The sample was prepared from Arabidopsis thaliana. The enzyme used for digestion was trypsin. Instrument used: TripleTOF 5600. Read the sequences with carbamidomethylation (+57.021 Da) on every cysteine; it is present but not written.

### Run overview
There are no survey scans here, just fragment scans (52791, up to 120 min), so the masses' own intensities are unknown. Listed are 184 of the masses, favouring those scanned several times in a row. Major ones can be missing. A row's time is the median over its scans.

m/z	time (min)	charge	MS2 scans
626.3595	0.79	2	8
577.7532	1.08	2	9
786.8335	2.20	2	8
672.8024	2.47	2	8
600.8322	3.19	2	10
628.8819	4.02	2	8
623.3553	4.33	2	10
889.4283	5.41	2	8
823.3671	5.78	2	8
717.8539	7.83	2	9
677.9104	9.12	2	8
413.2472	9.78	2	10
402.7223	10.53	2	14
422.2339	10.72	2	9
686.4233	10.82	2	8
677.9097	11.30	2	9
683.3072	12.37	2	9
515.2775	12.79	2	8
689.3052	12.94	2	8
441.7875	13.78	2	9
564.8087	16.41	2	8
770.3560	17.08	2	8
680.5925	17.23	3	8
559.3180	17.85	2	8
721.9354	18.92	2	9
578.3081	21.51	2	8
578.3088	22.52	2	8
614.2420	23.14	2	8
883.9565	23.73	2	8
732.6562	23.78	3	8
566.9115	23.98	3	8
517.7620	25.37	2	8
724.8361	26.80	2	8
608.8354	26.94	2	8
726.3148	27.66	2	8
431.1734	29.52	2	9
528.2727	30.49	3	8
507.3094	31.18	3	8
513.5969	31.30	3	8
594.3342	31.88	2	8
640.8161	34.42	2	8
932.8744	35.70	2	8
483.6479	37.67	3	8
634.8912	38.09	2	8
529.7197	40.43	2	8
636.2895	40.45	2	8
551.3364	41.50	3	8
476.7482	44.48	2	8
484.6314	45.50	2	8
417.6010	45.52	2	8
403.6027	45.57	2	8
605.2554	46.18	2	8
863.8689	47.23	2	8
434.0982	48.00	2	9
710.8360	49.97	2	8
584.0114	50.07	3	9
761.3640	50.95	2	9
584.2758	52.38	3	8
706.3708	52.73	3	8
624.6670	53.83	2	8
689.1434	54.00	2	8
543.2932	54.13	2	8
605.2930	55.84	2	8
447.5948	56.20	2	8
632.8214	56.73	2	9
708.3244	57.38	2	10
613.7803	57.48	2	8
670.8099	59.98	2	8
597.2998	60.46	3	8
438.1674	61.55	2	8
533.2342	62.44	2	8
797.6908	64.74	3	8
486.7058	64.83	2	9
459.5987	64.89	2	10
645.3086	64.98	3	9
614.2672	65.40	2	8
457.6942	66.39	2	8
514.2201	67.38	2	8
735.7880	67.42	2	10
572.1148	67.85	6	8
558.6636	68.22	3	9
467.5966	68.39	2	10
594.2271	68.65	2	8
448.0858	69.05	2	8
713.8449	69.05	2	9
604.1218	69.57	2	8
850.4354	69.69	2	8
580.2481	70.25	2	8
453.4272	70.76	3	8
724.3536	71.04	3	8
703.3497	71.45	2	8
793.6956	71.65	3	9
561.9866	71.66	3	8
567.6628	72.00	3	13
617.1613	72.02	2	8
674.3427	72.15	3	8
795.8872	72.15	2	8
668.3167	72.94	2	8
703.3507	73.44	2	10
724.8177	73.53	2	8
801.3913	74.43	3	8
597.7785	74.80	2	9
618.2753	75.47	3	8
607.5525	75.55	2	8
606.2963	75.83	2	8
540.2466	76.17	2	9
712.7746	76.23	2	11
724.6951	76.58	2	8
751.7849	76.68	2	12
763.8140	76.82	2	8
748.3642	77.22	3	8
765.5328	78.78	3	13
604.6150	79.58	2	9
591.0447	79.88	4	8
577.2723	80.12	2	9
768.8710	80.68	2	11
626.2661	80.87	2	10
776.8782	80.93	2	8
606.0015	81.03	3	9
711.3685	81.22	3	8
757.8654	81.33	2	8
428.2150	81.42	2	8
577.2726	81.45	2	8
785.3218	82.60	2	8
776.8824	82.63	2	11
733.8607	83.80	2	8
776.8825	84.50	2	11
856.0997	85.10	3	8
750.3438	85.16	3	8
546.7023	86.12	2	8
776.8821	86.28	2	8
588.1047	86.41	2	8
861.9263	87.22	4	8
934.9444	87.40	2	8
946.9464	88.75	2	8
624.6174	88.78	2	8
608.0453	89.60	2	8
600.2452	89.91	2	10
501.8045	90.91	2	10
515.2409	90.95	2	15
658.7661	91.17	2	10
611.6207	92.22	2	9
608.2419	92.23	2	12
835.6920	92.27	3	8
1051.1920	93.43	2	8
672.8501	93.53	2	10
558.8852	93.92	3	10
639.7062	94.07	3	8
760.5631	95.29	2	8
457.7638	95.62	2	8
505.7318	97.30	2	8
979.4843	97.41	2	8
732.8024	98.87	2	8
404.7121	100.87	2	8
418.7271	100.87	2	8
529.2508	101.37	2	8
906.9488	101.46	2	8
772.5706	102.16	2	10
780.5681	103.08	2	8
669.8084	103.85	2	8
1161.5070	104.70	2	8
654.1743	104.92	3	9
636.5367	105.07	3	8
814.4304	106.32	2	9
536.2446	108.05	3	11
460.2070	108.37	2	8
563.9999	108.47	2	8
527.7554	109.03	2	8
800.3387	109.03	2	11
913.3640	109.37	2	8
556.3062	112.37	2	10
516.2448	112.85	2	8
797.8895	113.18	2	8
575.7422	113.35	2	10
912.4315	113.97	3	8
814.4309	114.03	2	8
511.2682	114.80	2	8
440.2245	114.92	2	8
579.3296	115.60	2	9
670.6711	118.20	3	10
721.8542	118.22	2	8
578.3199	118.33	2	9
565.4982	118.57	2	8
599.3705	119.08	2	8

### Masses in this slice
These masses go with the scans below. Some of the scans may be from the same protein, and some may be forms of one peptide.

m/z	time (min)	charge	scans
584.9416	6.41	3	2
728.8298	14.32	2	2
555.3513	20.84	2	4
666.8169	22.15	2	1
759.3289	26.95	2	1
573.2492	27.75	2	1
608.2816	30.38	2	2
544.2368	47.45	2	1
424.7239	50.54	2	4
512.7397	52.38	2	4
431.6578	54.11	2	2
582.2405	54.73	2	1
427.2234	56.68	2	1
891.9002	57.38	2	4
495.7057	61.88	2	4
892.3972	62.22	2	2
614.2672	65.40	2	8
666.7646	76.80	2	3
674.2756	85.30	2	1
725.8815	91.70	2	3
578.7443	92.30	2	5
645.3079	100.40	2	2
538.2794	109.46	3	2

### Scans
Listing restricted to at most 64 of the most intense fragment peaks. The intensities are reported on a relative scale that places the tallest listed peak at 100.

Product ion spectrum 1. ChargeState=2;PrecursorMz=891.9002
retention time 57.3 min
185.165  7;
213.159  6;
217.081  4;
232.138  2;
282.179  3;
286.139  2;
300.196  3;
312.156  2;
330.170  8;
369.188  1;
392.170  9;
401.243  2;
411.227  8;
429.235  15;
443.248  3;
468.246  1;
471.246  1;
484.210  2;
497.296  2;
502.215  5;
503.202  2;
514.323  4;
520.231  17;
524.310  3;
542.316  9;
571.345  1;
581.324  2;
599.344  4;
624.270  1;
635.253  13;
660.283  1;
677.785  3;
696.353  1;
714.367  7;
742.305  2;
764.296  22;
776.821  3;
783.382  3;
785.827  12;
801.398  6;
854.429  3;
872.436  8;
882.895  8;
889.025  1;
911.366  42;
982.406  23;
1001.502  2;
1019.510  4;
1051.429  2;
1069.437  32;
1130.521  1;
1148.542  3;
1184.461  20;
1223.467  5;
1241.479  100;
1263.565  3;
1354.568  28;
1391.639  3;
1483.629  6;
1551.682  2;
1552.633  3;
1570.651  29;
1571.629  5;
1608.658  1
Top candidate: VISELGDSAFEDQCGR
ID confidence: 99%
Ions assigned:
232.14,y2 +GR
392.17,y3 +C
520.23,y4 +Q
635.25,y5 +D
764.30,y6 +E
911.37,y7 +F
982.41,y8 +A
1069.44,y9 +S
1184.46,y10 +D
1241.48,y11 +G
1354.57,y12 +L
677.79,y12^2
1483.63,y13 +E
742.31,y13^2
1570.65,y14 +S
785.83,y14^2
213.16,b2 +VI
300.20,b3 +S
429.24,b4 +E
542.32,b5 +L
599.34,b6 +G
714.37,b7 +D
801.40,b8 +S
872.44,b9 +A
1019.51,b10 +F
1148.54,b11 +E
1263.57,b12 +D
1391.64,b13 +Q
1551.68,b14 +C
1608.66,b15 +G
502.22,y4-18
503.20,y4-17
1051.43,y9-18
1223.47,y11-18
1552.63,y14-18
776.82,y14-18^2
282.18,b3-18
411.23,b4-18
524.31,b5-18
581.32,b6-18
696.35,b7-18
783.38,b8-18
854.43,b9-18
1001.50,b10-18
1130.52,b11-18
185.17,a2
514.32,a5
571.35,a6
882.90,prec-18^2
217.08,SE internal
286.14,LGD internal
443.25,ISEL internal

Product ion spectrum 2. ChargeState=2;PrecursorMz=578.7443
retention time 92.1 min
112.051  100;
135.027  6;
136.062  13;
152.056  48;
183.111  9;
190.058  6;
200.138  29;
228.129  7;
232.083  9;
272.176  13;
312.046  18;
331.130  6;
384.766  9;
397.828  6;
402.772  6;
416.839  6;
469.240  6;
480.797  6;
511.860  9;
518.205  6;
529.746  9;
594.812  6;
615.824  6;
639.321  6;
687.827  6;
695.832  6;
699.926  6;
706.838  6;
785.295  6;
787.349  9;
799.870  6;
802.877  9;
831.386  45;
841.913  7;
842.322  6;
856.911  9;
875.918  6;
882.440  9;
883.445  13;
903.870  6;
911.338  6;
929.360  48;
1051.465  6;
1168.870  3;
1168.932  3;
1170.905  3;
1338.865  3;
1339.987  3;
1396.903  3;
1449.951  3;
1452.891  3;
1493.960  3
Top candidate: NISGSMQS[Phospho]PR
ID confidence: 75%
Could also be: NISGS[Phospho]MQSPR (15%)
The site of the modification is ambiguous.
Ions assigned, taking the likeliest candidate:
272.18,y2 +PR
785.30,y6
842.32,y7 +G
929.36,y8 +S
831.39,y8-98
911.34,y8-18
787.35,b8-98
200.14,a2
529.75,prec-98^2

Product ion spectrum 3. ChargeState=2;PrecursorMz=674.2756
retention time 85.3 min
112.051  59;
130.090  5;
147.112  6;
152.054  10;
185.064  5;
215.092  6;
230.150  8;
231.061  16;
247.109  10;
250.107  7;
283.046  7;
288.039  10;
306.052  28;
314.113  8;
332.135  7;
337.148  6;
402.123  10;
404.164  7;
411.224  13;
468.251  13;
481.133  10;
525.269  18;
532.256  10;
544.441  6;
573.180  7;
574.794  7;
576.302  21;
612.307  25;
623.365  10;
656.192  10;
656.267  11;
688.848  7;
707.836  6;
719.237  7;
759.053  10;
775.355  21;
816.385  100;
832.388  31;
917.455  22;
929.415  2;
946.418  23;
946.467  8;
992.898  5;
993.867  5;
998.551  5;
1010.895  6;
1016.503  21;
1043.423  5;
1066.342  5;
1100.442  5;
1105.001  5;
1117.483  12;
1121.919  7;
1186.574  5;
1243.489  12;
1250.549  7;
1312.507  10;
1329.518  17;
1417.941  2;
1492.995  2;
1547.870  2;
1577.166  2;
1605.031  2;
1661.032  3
Top candidate: DDGNNGYSGGYTK
ID confidence: 99%
Ions assigned:
147.11,y1 +K
411.22,y3 +YT
468.25,y4 +G
525.27,y5 +G
612.31,y6 +S
775.36,y7 +Y
832.39,y8 +G
946.42,y9 +N
1117.48,y11 +GN
231.06,b2 +DD
402.12,b4 +GN
573.18,b6 +NG
230.15,y2-18
929.42,y9-17
1043.42,y10-17
719.24,b7-17

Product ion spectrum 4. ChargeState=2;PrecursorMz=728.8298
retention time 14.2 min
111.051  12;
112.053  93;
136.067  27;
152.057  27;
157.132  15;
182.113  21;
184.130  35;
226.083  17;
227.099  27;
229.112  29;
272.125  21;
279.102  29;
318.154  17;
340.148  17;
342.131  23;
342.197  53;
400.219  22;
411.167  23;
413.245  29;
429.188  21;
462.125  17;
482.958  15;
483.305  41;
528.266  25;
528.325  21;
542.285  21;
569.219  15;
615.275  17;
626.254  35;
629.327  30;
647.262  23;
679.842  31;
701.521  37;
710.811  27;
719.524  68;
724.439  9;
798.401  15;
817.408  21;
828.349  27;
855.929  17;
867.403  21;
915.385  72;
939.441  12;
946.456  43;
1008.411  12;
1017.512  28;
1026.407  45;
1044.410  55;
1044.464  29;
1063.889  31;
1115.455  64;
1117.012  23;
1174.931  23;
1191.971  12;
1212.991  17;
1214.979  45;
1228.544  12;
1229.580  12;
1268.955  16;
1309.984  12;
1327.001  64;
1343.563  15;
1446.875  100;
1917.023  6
Top candidate: LDLAESTTGASPS[Phospho]K
ID confidence: 95%
Could also be: LDLAESTTGAS[Phospho]PSK (5%)
The site of the modification is ambiguous.
Ions assigned, taking the likeliest candidate:
411.17,y3 +PS[Phospho]K
626.25,y6 +GAS
828.35,y8 +TT
915.39,y9 +S
1044.41,y10 +E
1115.46,y11 +A
1228.54,y12 +L
1343.56,y13 +D
342.20,b3 +LDL
413.25,b4 +A
542.29,b5 +E
400.22,y4-98
629.33,y7-98
817.41,y9-98
946.46,y10-98
1026.41,y10-18
679.84,prec-98^2

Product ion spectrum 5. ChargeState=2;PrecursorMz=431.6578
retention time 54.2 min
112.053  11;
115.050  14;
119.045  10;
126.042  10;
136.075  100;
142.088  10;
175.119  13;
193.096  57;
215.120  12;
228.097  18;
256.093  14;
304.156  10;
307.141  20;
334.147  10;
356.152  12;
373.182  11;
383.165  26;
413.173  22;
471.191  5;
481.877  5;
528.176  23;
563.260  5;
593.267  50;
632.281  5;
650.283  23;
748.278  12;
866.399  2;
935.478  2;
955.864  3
Top candidate: GGGYGS[Phospho]ER
ID confidence: 99%
Ions assigned:
175.12,y1 +R
304.16,y2 +E
528.18,y4 +GS[Phospho]
748.28,y6 +GY
115.05,b2 +GG
373.18,y3-98
593.27,y5-98
650.28,y6-98
136.08,imm Y

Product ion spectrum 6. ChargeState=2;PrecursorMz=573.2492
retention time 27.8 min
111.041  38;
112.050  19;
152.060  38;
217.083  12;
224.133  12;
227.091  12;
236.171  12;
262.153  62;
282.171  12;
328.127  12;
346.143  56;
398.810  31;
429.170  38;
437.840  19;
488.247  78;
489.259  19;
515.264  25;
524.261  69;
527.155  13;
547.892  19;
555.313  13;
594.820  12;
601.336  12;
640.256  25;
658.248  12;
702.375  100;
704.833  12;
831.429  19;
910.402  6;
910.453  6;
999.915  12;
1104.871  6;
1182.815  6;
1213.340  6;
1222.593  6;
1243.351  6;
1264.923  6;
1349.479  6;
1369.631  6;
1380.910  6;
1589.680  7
Top candidate: S[Phospho]FETIPESR
ID confidence: 99%
Ions assigned:
262.15,y2 +SR
488.25,y4 +PE
601.34,y5 +I
702.38,y6 +T
831.43,y7 +E
658.25,b5
346.14,b3-98
527.16,b4-18
524.26,prec-98^2
217.08,ES internal

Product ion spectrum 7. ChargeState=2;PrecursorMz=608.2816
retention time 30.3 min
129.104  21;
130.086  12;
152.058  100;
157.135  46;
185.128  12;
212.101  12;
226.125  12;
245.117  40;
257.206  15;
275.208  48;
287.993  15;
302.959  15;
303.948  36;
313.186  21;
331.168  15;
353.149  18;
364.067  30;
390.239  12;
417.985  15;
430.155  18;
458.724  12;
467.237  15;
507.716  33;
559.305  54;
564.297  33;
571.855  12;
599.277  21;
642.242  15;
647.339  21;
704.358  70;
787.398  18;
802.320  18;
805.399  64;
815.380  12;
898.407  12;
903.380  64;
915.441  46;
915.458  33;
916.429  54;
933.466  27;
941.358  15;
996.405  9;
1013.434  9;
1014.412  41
Top candidate: ALQTGT[Phospho]SSDKK
ID confidence: 85%
Could also be: ALQTGTSS[Phospho]DKK (5%); ALQTGTS[Phospho]SDKK (5%)
The site of the modification is ambiguous.
Ions assigned, taking the likeliest candidate:
275.21,y2 +KK
564.30,y5 +SSD
903.38,y8 +TGT[Phospho]
185.13,b2 +AL
313.19,b3 +Q
941.36,b9
130.09,y1-17
647.34,y6-98
704.36,y7-98
805.40,y8-98
933.47,y9-98
1013.43,y9-18
1014.41,y9-17
467.24,y9-98^2
157.14,a2
599.28,prec-18^2

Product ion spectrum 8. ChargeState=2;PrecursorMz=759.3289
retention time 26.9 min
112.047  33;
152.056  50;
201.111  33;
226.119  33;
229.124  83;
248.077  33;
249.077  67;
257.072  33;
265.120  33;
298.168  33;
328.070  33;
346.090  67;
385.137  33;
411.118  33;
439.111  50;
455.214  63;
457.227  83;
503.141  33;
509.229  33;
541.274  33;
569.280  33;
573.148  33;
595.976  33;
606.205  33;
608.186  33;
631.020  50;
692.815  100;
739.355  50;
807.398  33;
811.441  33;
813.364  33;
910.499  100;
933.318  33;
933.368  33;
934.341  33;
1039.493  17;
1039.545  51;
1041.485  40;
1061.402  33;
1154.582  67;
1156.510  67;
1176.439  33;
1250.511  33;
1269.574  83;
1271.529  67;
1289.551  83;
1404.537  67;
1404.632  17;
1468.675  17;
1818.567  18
Top candidate: IDLDKPEVEDDDD
ID confidence: 99%
Ions assigned:
249.08,y2 +DD
933.32,y8
1176.44,y10 +DK
1289.55,y11 +L
229.12,b2 +ID
457.23,b4 +LD
811.44,b7 +KPE
910.50,b8 +V
1039.55,b9 +E
1154.58,b10 +D
1269.57,b11 +D
692.82,b12^2 +D
346.09,y3-18
1271.53,y11-18
569.28,b10-17^2
455.21,PEVE internal

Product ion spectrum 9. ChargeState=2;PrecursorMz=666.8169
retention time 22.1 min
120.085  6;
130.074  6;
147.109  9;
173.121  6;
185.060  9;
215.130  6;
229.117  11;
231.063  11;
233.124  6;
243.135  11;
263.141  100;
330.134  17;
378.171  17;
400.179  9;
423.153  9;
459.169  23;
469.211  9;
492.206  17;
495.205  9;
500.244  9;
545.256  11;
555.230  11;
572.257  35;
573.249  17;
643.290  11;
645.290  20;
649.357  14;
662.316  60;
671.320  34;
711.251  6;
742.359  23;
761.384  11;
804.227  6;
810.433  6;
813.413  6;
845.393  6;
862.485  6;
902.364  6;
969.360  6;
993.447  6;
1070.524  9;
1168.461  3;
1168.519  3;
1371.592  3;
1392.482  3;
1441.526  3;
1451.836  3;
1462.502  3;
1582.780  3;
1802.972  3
Top candidate: DDVELVAVNDPF
ID confidence: 99%
Ions assigned:
263.14,y2 +PF
378.17,y3 +D
492.21,y4 +N
662.32,y6 +AV
761.38,y7 +V
231.06,b2 +DD
330.13,b3 +V
459.17,b4 +E
572.26,b5 +L
671.32,b6 +V
742.36,b7 +A
645.29,y6-17
229.12,VE internal
243.14,EL internal

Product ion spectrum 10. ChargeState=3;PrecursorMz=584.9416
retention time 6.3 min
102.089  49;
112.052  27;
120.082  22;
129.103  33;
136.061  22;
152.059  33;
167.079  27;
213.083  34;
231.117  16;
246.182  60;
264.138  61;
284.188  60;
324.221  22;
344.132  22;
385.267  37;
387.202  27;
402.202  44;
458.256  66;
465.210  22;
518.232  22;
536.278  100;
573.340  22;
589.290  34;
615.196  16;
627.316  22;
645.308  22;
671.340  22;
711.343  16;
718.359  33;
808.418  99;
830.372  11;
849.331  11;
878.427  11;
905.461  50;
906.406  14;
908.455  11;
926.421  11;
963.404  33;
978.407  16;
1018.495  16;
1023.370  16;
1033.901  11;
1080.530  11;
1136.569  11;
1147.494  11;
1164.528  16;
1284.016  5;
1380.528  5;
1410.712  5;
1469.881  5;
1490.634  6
Top candidate: KKEEFQ[Deamidated]DEEMPDVK
ID confidence: 35%
Could also be: KKEEFQDEEMPDVK selected as M+1 (10%)
Either deamidation, or the instrument picked a heavier isotope.
Ions assigned, taking the likeliest candidate:
246.18,y2 +VK
458.26,y4 +PD
589.29,y5 +M
129.10,b2^2 +KK
906.41,b7
518.23,b8^2 +E
1164.53,b9 +E
830.37,y7-17
645.31,b5-17
387.20,b6-18^2
1147.49,b9-17
878.43,a7
120.08,imm F

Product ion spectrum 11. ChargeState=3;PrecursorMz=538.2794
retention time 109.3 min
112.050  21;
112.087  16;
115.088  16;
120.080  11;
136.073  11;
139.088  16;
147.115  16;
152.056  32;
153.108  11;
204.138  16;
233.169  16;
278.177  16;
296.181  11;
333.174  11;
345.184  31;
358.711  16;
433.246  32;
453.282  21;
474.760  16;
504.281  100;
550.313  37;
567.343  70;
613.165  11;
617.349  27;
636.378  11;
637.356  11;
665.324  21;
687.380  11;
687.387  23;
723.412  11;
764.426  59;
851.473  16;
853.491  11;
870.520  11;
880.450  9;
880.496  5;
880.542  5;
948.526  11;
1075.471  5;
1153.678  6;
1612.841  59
Top candidate: RKVS[Phospho]NPSFIAAQSK
ID confidence: 90%
Ions assigned:
147.12,y1 +K
433.25,y4 +AQS
504.28,y5 +A
764.43,y7 +FI
851.47,y8 +S
948.53,y9 +P
474.76,y9^2
665.32,b5
345.18,y3-17
567.34,b5-98
1153.68,b11-98
1612.84,prec
112.09,imm R-17
120.08,imm F

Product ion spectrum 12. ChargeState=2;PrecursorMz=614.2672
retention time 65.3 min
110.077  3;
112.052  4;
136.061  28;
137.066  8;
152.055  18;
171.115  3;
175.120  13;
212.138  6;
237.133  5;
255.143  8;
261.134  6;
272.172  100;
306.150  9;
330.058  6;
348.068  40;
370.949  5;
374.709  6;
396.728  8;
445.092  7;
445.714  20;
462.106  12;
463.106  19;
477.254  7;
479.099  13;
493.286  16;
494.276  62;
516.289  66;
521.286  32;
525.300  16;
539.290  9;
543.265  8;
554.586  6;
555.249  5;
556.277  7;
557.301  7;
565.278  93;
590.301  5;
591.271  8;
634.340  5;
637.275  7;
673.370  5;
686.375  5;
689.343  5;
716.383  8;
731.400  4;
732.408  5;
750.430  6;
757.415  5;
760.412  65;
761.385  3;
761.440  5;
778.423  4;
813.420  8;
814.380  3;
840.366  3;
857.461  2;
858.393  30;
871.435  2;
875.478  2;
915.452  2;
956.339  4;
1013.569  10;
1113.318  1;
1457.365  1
Top candidate: VAS[Phospho]PRPTS[Phospho]PR
ID confidence: 95%
Ions assigned:
175.12,y1 +R
272.17,y2 +P
637.28,y5 +PTS[Phospho]
445.71,y7^2 +PR
171.12,b2 +VA
591.27,b5 +S[Phospho]PR
255.14,y2-17
539.29,y5-98
396.73,y7-98^2
493.29,b5-98
858.39,b8-98
565.28,prec-98^2

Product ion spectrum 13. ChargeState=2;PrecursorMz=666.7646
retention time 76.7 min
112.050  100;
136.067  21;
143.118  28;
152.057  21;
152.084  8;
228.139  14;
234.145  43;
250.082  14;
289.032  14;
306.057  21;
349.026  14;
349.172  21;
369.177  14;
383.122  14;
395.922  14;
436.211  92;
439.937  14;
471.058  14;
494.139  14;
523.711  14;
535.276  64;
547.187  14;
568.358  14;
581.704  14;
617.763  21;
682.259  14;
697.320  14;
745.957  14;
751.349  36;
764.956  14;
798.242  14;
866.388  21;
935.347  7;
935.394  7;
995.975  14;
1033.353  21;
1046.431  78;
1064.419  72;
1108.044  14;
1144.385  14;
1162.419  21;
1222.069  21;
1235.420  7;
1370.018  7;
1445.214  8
Top candidate: AVES[Phospho]DSEVSDSK
ID confidence: 99%
Ions assigned:
234.15,y2 +SK
349.17,y3 +D
436.21,y4 +S
535.28,y5 +V
751.35,y7 +SE
866.39,y8 +D
1033.35,y9 +S[Phospho]
1162.42,y10 +E
581.70,y10^2
798.24,b7
935.39,y9-98
1064.42,y10-98
1144.39,y10-18
369.18,b4-98
143.12,a2

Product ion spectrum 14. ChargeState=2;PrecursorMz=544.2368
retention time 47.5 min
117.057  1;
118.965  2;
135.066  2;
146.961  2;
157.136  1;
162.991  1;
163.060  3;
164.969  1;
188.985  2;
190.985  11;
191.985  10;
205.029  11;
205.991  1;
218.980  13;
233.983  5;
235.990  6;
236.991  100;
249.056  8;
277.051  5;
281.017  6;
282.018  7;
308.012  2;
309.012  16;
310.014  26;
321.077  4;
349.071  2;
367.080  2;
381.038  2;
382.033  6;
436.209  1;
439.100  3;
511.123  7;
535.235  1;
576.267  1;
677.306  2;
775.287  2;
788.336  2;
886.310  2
Top candidate: ALQT[Phospho]GTSSDK
ID confidence: 25%
Could also be: ALQTGT[Phospho]SSDK (20%); ALQTGTSS[Phospho]DK (5%); ALQTGTS[Phospho]SDK (5%)
The site of the modification is ambiguous.
Ions assigned, taking the likeliest candidate:
436.21,y4
775.29,y7 +T[Phospho]GT
576.27,y6-18
677.31,y7-98
886.31,y8-17
157.14,a2
535.24,prec-18^2

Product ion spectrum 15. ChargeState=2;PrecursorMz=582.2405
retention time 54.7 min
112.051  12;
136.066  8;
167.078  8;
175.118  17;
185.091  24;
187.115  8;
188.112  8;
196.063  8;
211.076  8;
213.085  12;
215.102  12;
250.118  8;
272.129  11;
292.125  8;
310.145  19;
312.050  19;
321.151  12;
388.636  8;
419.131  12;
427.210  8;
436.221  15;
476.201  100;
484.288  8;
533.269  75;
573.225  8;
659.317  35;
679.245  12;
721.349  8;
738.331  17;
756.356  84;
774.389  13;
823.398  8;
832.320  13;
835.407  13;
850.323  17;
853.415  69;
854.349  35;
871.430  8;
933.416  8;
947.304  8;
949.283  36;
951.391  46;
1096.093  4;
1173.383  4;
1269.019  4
Top candidate: DPPPGS[Phospho]PSSSR
ID confidence: 99%
Ions assigned:
175.12,y1 +R
436.22,y4 +SSS
533.27,y5 +P
854.35,y8 +PGS[Phospho]
951.39,y9 +P
476.20,y9^2
213.09,b2 +DP
310.15,b3 +P
659.32,y7-98
756.36,y8-98
853.42,y9-98
427.21,y9-98^2
292.13,b3-18
185.09,a2
573.23,prec-18^2
419.13,PPGS[Phospho] internal

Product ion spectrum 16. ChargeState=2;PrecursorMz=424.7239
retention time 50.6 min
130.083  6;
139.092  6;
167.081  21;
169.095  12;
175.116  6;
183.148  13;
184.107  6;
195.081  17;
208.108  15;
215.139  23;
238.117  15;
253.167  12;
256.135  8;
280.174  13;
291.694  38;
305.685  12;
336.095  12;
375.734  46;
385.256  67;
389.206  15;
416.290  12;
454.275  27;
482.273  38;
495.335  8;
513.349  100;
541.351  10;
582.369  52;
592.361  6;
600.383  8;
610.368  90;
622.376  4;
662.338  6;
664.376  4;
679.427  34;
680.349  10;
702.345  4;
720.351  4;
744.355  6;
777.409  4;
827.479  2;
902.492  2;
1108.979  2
Top candidate: APS[Phospho]PIRK
ID confidence: 99%
Ions assigned:
416.29,y3 +IRK
513.35,y4 +P
680.35,y5 +S[Phospho]
777.41,y6 +P
389.21,y6^2
169.10,b2 +AP
336.10,b3 +S[Phospho]
702.35,b6 +PIR
582.37,y5-98
662.34,y5-18
291.69,y5-98^2
679.43,y6-98
238.12,b3-98
375.73,prec-98^2

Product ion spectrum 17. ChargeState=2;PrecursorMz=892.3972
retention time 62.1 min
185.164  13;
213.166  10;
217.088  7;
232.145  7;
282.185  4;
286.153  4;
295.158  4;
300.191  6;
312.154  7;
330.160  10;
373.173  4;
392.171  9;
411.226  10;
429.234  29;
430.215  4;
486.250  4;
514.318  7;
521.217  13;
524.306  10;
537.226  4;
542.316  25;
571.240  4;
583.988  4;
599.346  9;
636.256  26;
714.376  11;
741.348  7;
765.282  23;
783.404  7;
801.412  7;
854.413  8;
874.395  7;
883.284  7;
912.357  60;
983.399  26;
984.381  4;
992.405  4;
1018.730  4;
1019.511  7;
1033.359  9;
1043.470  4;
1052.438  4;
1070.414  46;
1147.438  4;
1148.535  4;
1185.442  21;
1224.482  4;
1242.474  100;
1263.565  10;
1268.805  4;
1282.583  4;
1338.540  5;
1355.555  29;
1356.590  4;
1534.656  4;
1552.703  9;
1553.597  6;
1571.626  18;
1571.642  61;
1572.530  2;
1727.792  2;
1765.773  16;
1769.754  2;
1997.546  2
Relative to scan 1, the neutral mass is about 0.99 Da heavier. Shared peaks include scan 1's b5, b6, b7, b8, b10, b11, b12 and y3. Shifted by that mass: that scan's y4 to 521.22, y6 to 765.28, y7 to 912.36, y8 to 983.40, y9 to 1070.41.
Top candidate: VISELGDSAFEDQ[Deamidated]CGR
ID confidence: 99%
Ions assigned:
392.17,y3 +CGR
521.22,y4 +Q[Deamidated]
765.28,y6 +ED
912.36,y7 +F
983.40,y8 +A
1070.41,y9 +S
1185.44,y10 +D
1242.47,y11 +G
1355.56,y12 +L
1571.63,y14 +SE
300.19,b3 +VIS
429.23,b4 +E
542.32,b5 +L
599.35,b6 +G
714.38,b7 +D
801.41,b8 +S
1019.51,b10 +AF
1148.54,b11 +E
1263.57,b12 +D
1224.48,y11-18
1338.54,y12-17
1553.60,y14-18
282.19,b3-18
411.23,b4-18
524.31,b5-18
854.41,b9-18
1534.66,b14-18
185.16,a2
373.17,LGDS internal

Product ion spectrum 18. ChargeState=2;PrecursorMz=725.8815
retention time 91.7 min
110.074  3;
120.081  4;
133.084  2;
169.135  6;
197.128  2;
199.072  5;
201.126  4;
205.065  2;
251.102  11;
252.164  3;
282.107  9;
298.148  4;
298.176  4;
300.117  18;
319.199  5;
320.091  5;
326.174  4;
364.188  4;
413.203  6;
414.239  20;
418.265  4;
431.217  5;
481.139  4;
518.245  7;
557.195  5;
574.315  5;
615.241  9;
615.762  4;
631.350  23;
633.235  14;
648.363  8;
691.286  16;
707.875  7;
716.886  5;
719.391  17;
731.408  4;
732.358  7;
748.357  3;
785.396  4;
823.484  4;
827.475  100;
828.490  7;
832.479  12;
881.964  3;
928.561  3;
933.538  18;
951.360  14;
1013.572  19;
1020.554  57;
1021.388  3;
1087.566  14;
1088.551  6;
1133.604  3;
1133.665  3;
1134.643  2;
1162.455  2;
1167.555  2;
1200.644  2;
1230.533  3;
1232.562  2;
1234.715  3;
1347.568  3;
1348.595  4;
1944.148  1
Top candidate: DTTISTLATEVTAK
ID confidence: 99%
Ions assigned:
319.20,y3 +TAK
418.27,y4 +V
648.36,y6 +TE
719.39,y7 +A
832.48,y8 +L
933.54,y9 +T
1020.55,y10 +S
431.22,b4
518.25,b5 +S
201.13,y2-17
199.07,b2-18
300.12,b3-18
413.20,b4-18
785.40,b8-18
716.89,prec-18^2

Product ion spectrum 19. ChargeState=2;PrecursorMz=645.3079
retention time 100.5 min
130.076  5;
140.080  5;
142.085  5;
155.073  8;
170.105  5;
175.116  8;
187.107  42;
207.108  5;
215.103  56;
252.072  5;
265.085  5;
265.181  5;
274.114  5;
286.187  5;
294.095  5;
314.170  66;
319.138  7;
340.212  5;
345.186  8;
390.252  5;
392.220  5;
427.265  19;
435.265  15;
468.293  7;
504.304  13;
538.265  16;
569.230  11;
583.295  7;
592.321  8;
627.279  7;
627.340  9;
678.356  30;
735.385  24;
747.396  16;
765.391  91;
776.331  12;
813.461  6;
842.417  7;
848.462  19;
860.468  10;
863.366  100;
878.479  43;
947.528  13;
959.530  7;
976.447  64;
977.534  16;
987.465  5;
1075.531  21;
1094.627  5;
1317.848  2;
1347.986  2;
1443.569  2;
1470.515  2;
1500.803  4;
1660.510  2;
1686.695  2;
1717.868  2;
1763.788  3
Top candidate: DVVLSS[Phospho]SSFLR
ID confidence: 45%
Could also be: DVVLSSSS[Phospho]FLR (35%); DVVLSSS[Phospho]SFLR (20%)
The site of the modification is ambiguous.
Ions assigned, taking the likeliest candidate:
175.12,y1 +R
435.27,y3 +FL
776.33,y6 +S[Phospho]SS
863.37,y7 +S
976.45,y8 +L
1075.53,y9 +V
538.27,y9^2
215.10,b2 +DV
314.17,b3 +V
678.36,y6-98
765.39,y7-98
878.48,y8-98
977.53,y9-98
187.11,a2

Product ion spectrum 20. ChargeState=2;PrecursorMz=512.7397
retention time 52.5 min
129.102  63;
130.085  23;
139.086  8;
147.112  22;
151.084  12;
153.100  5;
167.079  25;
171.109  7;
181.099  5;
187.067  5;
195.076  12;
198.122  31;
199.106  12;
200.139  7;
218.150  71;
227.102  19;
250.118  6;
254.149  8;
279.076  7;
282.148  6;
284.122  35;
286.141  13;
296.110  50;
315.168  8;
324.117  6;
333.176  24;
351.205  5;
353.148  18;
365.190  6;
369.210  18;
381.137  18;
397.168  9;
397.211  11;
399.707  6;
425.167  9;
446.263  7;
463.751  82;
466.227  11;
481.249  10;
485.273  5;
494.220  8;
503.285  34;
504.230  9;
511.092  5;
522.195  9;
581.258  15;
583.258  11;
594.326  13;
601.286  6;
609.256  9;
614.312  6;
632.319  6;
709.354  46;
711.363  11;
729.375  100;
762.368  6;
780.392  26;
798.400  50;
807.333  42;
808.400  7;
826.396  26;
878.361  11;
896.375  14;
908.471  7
Top candidate: KS[Phospho]PEGIDAK
ID confidence: 99%
Ions assigned:
147.11,y1 +K
218.15,y2 +A
333.18,y3 +D
446.26,y4 +I
503.29,y5 +G
632.32,y6 +E
729.38,y7 +P
365.19,y7^2
896.38,y8 +S[Phospho]
522.20,b4
807.33,b7 +GID
878.36,b8 +A
129.10,y1-18
130.09,y1-17
200.14,y2-18
315.17,y3-18
485.27,y5-18
614.31,y6-18
711.36,y7-18
798.40,y8-98
399.71,y8-98^2
198.12,b2-98
279.08,b2-17
481.25,b5-98
594.33,b6-98
709.35,b7-98
780.39,b8-98
463.75,prec-98^2
504.23,prec-17^2
199.11,PE-28 internal
227.10,PE internal
284.12,PEG internal
286.14,GID internal

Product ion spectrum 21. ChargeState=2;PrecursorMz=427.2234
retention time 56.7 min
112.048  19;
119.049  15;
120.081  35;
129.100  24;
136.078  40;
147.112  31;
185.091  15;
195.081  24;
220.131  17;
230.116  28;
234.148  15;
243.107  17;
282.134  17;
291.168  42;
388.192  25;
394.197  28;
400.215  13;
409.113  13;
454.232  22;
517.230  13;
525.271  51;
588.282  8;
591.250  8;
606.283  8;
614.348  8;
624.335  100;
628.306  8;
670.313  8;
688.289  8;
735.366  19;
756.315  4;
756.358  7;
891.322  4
Top candidate: TQVAYGSK
ID confidence: 99%
Ions assigned:
147.11,y1 +K
234.15,y2 +S
291.17,y3 +G
454.23,y4 +Y
525.27,y5 +A
624.34,y6 +V
230.12,b2 +TQ
400.22,b4 +VA
735.37,y7-17
136.08,imm Y

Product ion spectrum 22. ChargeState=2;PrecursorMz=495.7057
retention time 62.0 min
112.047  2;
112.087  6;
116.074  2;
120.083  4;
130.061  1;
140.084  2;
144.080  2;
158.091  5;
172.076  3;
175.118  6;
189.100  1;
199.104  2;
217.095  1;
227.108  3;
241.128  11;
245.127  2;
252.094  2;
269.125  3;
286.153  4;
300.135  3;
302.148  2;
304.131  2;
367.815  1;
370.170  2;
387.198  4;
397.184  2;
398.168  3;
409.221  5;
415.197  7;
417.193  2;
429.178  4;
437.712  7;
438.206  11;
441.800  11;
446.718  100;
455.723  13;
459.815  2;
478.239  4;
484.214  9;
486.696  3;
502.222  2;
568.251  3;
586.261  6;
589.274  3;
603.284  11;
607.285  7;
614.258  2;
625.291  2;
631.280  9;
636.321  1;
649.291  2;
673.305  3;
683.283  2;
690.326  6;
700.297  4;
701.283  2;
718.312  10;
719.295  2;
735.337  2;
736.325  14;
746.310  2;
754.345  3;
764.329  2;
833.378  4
Top candidate: REES[Phospho]FSR
ID confidence: 70%
Could also be: REESFS[Phospho]R (25%)
The site of the modification is ambiguous.
Ions assigned, taking the likeliest candidate:
175.12,y1 +R
409.22,y3 +FS
286.15,b2 +RE
415.20,b3 +E
158.09,y1-17
245.13,y2-17
478.24,y4-98
607.29,y5-98
736.33,y6-98
269.13,b2-17
397.18,b3-18
398.17,b3-17
484.21,b4-98
631.28,b5-98
718.31,b6-98
387.20,a3
446.72,prec-98^2
486.70,prec-18^2
112.09,imm R-17
120.08,imm F

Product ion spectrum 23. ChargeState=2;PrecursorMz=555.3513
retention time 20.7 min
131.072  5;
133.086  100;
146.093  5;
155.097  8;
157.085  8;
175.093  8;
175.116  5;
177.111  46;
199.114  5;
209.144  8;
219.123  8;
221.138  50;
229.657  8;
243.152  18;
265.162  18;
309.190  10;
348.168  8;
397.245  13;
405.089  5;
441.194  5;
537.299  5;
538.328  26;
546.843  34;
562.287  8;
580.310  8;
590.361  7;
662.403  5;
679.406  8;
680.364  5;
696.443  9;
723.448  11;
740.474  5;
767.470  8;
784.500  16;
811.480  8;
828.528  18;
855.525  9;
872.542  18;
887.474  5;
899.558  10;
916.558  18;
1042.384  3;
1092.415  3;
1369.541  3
Top candidate: not identified

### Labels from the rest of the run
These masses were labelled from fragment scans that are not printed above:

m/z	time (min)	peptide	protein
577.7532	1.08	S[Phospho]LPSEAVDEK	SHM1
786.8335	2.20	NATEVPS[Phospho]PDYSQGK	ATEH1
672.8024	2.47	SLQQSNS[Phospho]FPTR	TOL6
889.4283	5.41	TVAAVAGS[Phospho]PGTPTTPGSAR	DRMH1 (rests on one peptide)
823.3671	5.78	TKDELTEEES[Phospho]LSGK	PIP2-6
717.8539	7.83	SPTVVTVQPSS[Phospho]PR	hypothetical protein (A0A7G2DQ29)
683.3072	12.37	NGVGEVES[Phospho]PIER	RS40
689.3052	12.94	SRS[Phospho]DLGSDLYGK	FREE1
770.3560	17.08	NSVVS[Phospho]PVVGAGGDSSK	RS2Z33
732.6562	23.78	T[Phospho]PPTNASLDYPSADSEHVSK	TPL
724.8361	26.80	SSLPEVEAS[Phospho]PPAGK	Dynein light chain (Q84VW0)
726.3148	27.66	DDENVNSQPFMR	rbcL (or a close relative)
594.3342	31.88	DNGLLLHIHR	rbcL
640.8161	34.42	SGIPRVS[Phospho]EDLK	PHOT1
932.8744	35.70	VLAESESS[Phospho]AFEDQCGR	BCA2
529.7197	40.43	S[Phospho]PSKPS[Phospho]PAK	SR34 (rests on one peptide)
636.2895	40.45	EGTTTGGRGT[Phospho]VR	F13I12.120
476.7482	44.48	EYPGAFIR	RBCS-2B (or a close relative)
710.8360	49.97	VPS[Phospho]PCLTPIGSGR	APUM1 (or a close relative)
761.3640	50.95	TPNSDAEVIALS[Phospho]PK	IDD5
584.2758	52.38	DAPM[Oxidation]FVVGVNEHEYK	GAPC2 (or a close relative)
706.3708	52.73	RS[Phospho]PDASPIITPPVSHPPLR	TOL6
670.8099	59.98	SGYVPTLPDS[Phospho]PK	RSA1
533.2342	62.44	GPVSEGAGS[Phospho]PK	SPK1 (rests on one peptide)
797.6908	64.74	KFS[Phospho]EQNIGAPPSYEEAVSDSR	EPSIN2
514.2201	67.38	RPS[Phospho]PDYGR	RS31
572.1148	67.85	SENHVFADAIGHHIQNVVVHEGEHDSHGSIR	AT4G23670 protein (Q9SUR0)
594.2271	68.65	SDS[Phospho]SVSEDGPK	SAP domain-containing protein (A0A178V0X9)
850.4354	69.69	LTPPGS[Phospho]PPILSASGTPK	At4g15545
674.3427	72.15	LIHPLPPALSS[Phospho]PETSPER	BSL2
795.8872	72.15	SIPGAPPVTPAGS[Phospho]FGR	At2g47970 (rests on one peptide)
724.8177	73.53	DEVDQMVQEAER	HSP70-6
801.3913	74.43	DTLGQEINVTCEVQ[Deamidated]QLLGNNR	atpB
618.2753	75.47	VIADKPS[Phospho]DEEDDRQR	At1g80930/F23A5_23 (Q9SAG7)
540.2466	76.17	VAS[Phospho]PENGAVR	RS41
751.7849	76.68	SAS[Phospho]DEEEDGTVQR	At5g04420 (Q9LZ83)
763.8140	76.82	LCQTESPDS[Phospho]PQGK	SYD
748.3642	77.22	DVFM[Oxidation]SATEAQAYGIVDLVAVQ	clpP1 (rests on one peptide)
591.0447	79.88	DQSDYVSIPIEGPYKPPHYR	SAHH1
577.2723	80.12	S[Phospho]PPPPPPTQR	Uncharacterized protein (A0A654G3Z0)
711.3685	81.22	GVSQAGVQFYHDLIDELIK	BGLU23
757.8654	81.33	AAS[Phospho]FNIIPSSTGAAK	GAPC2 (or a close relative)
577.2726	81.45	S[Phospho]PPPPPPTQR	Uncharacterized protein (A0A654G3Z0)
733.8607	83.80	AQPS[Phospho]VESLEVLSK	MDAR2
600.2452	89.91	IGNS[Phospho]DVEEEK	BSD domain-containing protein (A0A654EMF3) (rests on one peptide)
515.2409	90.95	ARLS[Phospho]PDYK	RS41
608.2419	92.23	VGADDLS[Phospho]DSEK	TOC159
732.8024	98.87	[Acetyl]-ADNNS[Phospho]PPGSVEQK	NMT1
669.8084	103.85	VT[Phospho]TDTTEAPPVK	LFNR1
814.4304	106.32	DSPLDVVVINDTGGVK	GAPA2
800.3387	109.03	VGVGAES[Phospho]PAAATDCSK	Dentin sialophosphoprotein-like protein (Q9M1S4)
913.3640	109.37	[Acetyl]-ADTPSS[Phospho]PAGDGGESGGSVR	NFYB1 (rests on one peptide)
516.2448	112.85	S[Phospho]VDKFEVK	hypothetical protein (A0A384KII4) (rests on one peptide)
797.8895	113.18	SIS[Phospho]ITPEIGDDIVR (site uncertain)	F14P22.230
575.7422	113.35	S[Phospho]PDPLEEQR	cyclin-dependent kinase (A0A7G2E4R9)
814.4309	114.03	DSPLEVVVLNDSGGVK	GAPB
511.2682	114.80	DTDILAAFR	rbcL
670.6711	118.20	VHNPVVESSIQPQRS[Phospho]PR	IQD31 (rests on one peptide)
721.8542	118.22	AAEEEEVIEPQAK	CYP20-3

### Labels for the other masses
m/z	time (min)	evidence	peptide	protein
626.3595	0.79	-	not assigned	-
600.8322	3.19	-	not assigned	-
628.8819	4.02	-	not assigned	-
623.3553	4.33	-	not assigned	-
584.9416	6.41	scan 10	KKEEFQ[Deamidated]DEEMPDVK (only a guess)	At2g21870, if the peptide is right
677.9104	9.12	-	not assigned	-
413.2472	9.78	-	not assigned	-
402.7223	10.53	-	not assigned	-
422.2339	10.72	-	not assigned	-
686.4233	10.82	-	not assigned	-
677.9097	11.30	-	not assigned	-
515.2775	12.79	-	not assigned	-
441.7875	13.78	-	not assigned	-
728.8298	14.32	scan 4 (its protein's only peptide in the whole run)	LDLAESTTGASPS[Phospho]K (site uncertain)	N-lysine methyltransferase (A0A1I9LQY7) (rests on one peptide)
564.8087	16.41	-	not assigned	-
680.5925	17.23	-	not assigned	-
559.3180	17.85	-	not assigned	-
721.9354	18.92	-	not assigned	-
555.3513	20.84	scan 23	not assigned	-
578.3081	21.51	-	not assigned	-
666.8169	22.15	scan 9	DDVELVAVNDPF	GAPC2 (or a close relative)
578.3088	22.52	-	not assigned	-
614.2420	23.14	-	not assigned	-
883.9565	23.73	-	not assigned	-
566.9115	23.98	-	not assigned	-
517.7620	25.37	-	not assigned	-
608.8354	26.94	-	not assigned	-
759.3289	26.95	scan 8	IDLDKPEVEDDDD	At3g12390 (or a close relative)
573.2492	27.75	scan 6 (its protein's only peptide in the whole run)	S[Phospho]FETIPESR	SAC2 (rests on one peptide)
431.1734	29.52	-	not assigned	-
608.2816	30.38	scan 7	ALQTGT[Phospho]SSDKK (site uncertain)	BCA1
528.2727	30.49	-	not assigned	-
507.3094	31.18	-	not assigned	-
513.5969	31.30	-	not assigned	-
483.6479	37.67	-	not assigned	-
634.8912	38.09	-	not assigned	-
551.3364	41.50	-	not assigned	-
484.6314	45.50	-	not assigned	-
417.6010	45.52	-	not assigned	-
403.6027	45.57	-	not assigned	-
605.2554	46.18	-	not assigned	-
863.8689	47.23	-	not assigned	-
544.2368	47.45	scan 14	ALQT[Phospho]GTSSDK (only a guess)	BCA1, if the peptide is right
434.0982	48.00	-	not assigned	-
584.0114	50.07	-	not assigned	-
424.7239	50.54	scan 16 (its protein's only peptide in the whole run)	APS[Phospho]PIRK	Nuclear transport factor 2 (NTF2) family protein with RNA binding (RRM-RBD-RNP motifs) domain-containing protein (F4IT98) (rests on one peptide)
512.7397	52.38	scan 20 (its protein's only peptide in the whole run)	KS[Phospho]PEGIDAK	Tudor/PWWP/MBT superfamily protein (A0A178UB98) (rests on one peptide)
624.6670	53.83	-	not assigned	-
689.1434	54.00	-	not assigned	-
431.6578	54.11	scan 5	GGGYGS[Phospho]ER	CP29A
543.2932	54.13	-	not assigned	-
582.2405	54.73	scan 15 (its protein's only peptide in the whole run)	DPPPGS[Phospho]PSSSR	TRS120 (rests on one peptide)
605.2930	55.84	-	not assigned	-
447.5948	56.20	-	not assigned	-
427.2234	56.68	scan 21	TQVAYGSK	At3g55800
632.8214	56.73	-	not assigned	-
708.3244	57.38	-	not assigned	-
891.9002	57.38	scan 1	VISELGDSAFEDQCGR	BCA1
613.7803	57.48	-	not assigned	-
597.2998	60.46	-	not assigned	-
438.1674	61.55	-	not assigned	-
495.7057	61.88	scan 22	REES[Phospho]FSR (site uncertain)	CP29A
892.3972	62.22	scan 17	VISELGDSAFEDQ[Deamidated]CGR	BCA1
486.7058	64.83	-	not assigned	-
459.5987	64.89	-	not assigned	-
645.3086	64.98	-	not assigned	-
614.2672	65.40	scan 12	VAS[Phospho]PRPTS[Phospho]PR	IQD14
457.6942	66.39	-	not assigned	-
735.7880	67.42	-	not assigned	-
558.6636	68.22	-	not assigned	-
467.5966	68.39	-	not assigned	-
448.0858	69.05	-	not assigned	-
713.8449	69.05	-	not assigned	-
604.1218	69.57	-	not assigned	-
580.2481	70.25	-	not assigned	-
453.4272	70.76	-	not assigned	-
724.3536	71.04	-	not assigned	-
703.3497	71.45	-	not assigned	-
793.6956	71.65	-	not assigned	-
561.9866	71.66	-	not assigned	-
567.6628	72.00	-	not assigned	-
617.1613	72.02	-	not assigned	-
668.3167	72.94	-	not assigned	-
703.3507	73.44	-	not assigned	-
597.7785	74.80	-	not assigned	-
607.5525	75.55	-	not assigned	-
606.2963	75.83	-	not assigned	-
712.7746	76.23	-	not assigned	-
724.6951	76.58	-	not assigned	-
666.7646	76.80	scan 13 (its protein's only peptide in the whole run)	AVES[Phospho]DSEVSDSK	LON1 (rests on one peptide)
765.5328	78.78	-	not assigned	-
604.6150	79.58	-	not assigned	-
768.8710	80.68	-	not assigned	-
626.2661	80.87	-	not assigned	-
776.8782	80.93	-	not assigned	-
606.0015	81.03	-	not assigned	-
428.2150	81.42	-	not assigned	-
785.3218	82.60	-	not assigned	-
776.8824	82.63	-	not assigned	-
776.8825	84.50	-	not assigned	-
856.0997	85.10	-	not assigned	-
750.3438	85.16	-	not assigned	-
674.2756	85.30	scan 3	DDGNNGYSGGYTK	RGGA
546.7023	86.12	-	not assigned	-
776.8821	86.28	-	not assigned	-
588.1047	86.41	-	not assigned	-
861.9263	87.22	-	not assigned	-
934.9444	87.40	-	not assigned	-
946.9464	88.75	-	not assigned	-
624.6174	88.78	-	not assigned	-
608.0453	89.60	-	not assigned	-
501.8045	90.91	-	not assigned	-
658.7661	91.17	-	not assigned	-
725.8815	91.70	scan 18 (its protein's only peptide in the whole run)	DTTISTLATEVTAK	RPN8A (or a close relative) (rests on one peptide)
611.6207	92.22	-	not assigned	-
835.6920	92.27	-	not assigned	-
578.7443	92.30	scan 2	NISGSMQS[Phospho]PR (site uncertain)	SNX1
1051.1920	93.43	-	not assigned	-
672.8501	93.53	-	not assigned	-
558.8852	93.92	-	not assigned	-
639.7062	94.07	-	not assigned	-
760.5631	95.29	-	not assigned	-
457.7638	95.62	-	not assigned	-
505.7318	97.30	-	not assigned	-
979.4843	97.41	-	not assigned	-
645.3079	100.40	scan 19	DVVLSS[Phospho]SSFLR (site uncertain)	CKL2
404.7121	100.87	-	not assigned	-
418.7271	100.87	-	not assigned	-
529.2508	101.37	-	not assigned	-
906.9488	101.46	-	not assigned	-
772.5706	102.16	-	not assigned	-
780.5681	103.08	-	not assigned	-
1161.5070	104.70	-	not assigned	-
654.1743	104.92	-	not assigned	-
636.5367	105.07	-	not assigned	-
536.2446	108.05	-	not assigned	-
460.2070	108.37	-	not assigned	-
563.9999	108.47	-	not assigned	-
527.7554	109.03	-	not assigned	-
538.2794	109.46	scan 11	RKVS[Phospho]NPSFIAAQSK	IQD32
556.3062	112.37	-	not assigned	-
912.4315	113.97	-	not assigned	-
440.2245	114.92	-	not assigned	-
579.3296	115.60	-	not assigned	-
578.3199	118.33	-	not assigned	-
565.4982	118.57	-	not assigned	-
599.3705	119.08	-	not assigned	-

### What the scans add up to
- Scans 1, 7 and 17: 2 peptides of Beta carbonic anhydrase 1, chloroplastic (BCA1, P27140). These scans cover residues 114-124 and 264-279 of its 347 residues. Scan 14 may belong here too.
- Scans 5 and 22: 2 peptides of 29 kDa ribonucleoprotein, chloroplastic (CP29A, Q43349). These scans cover residues 181-187 and 199-206 of its 342 residues.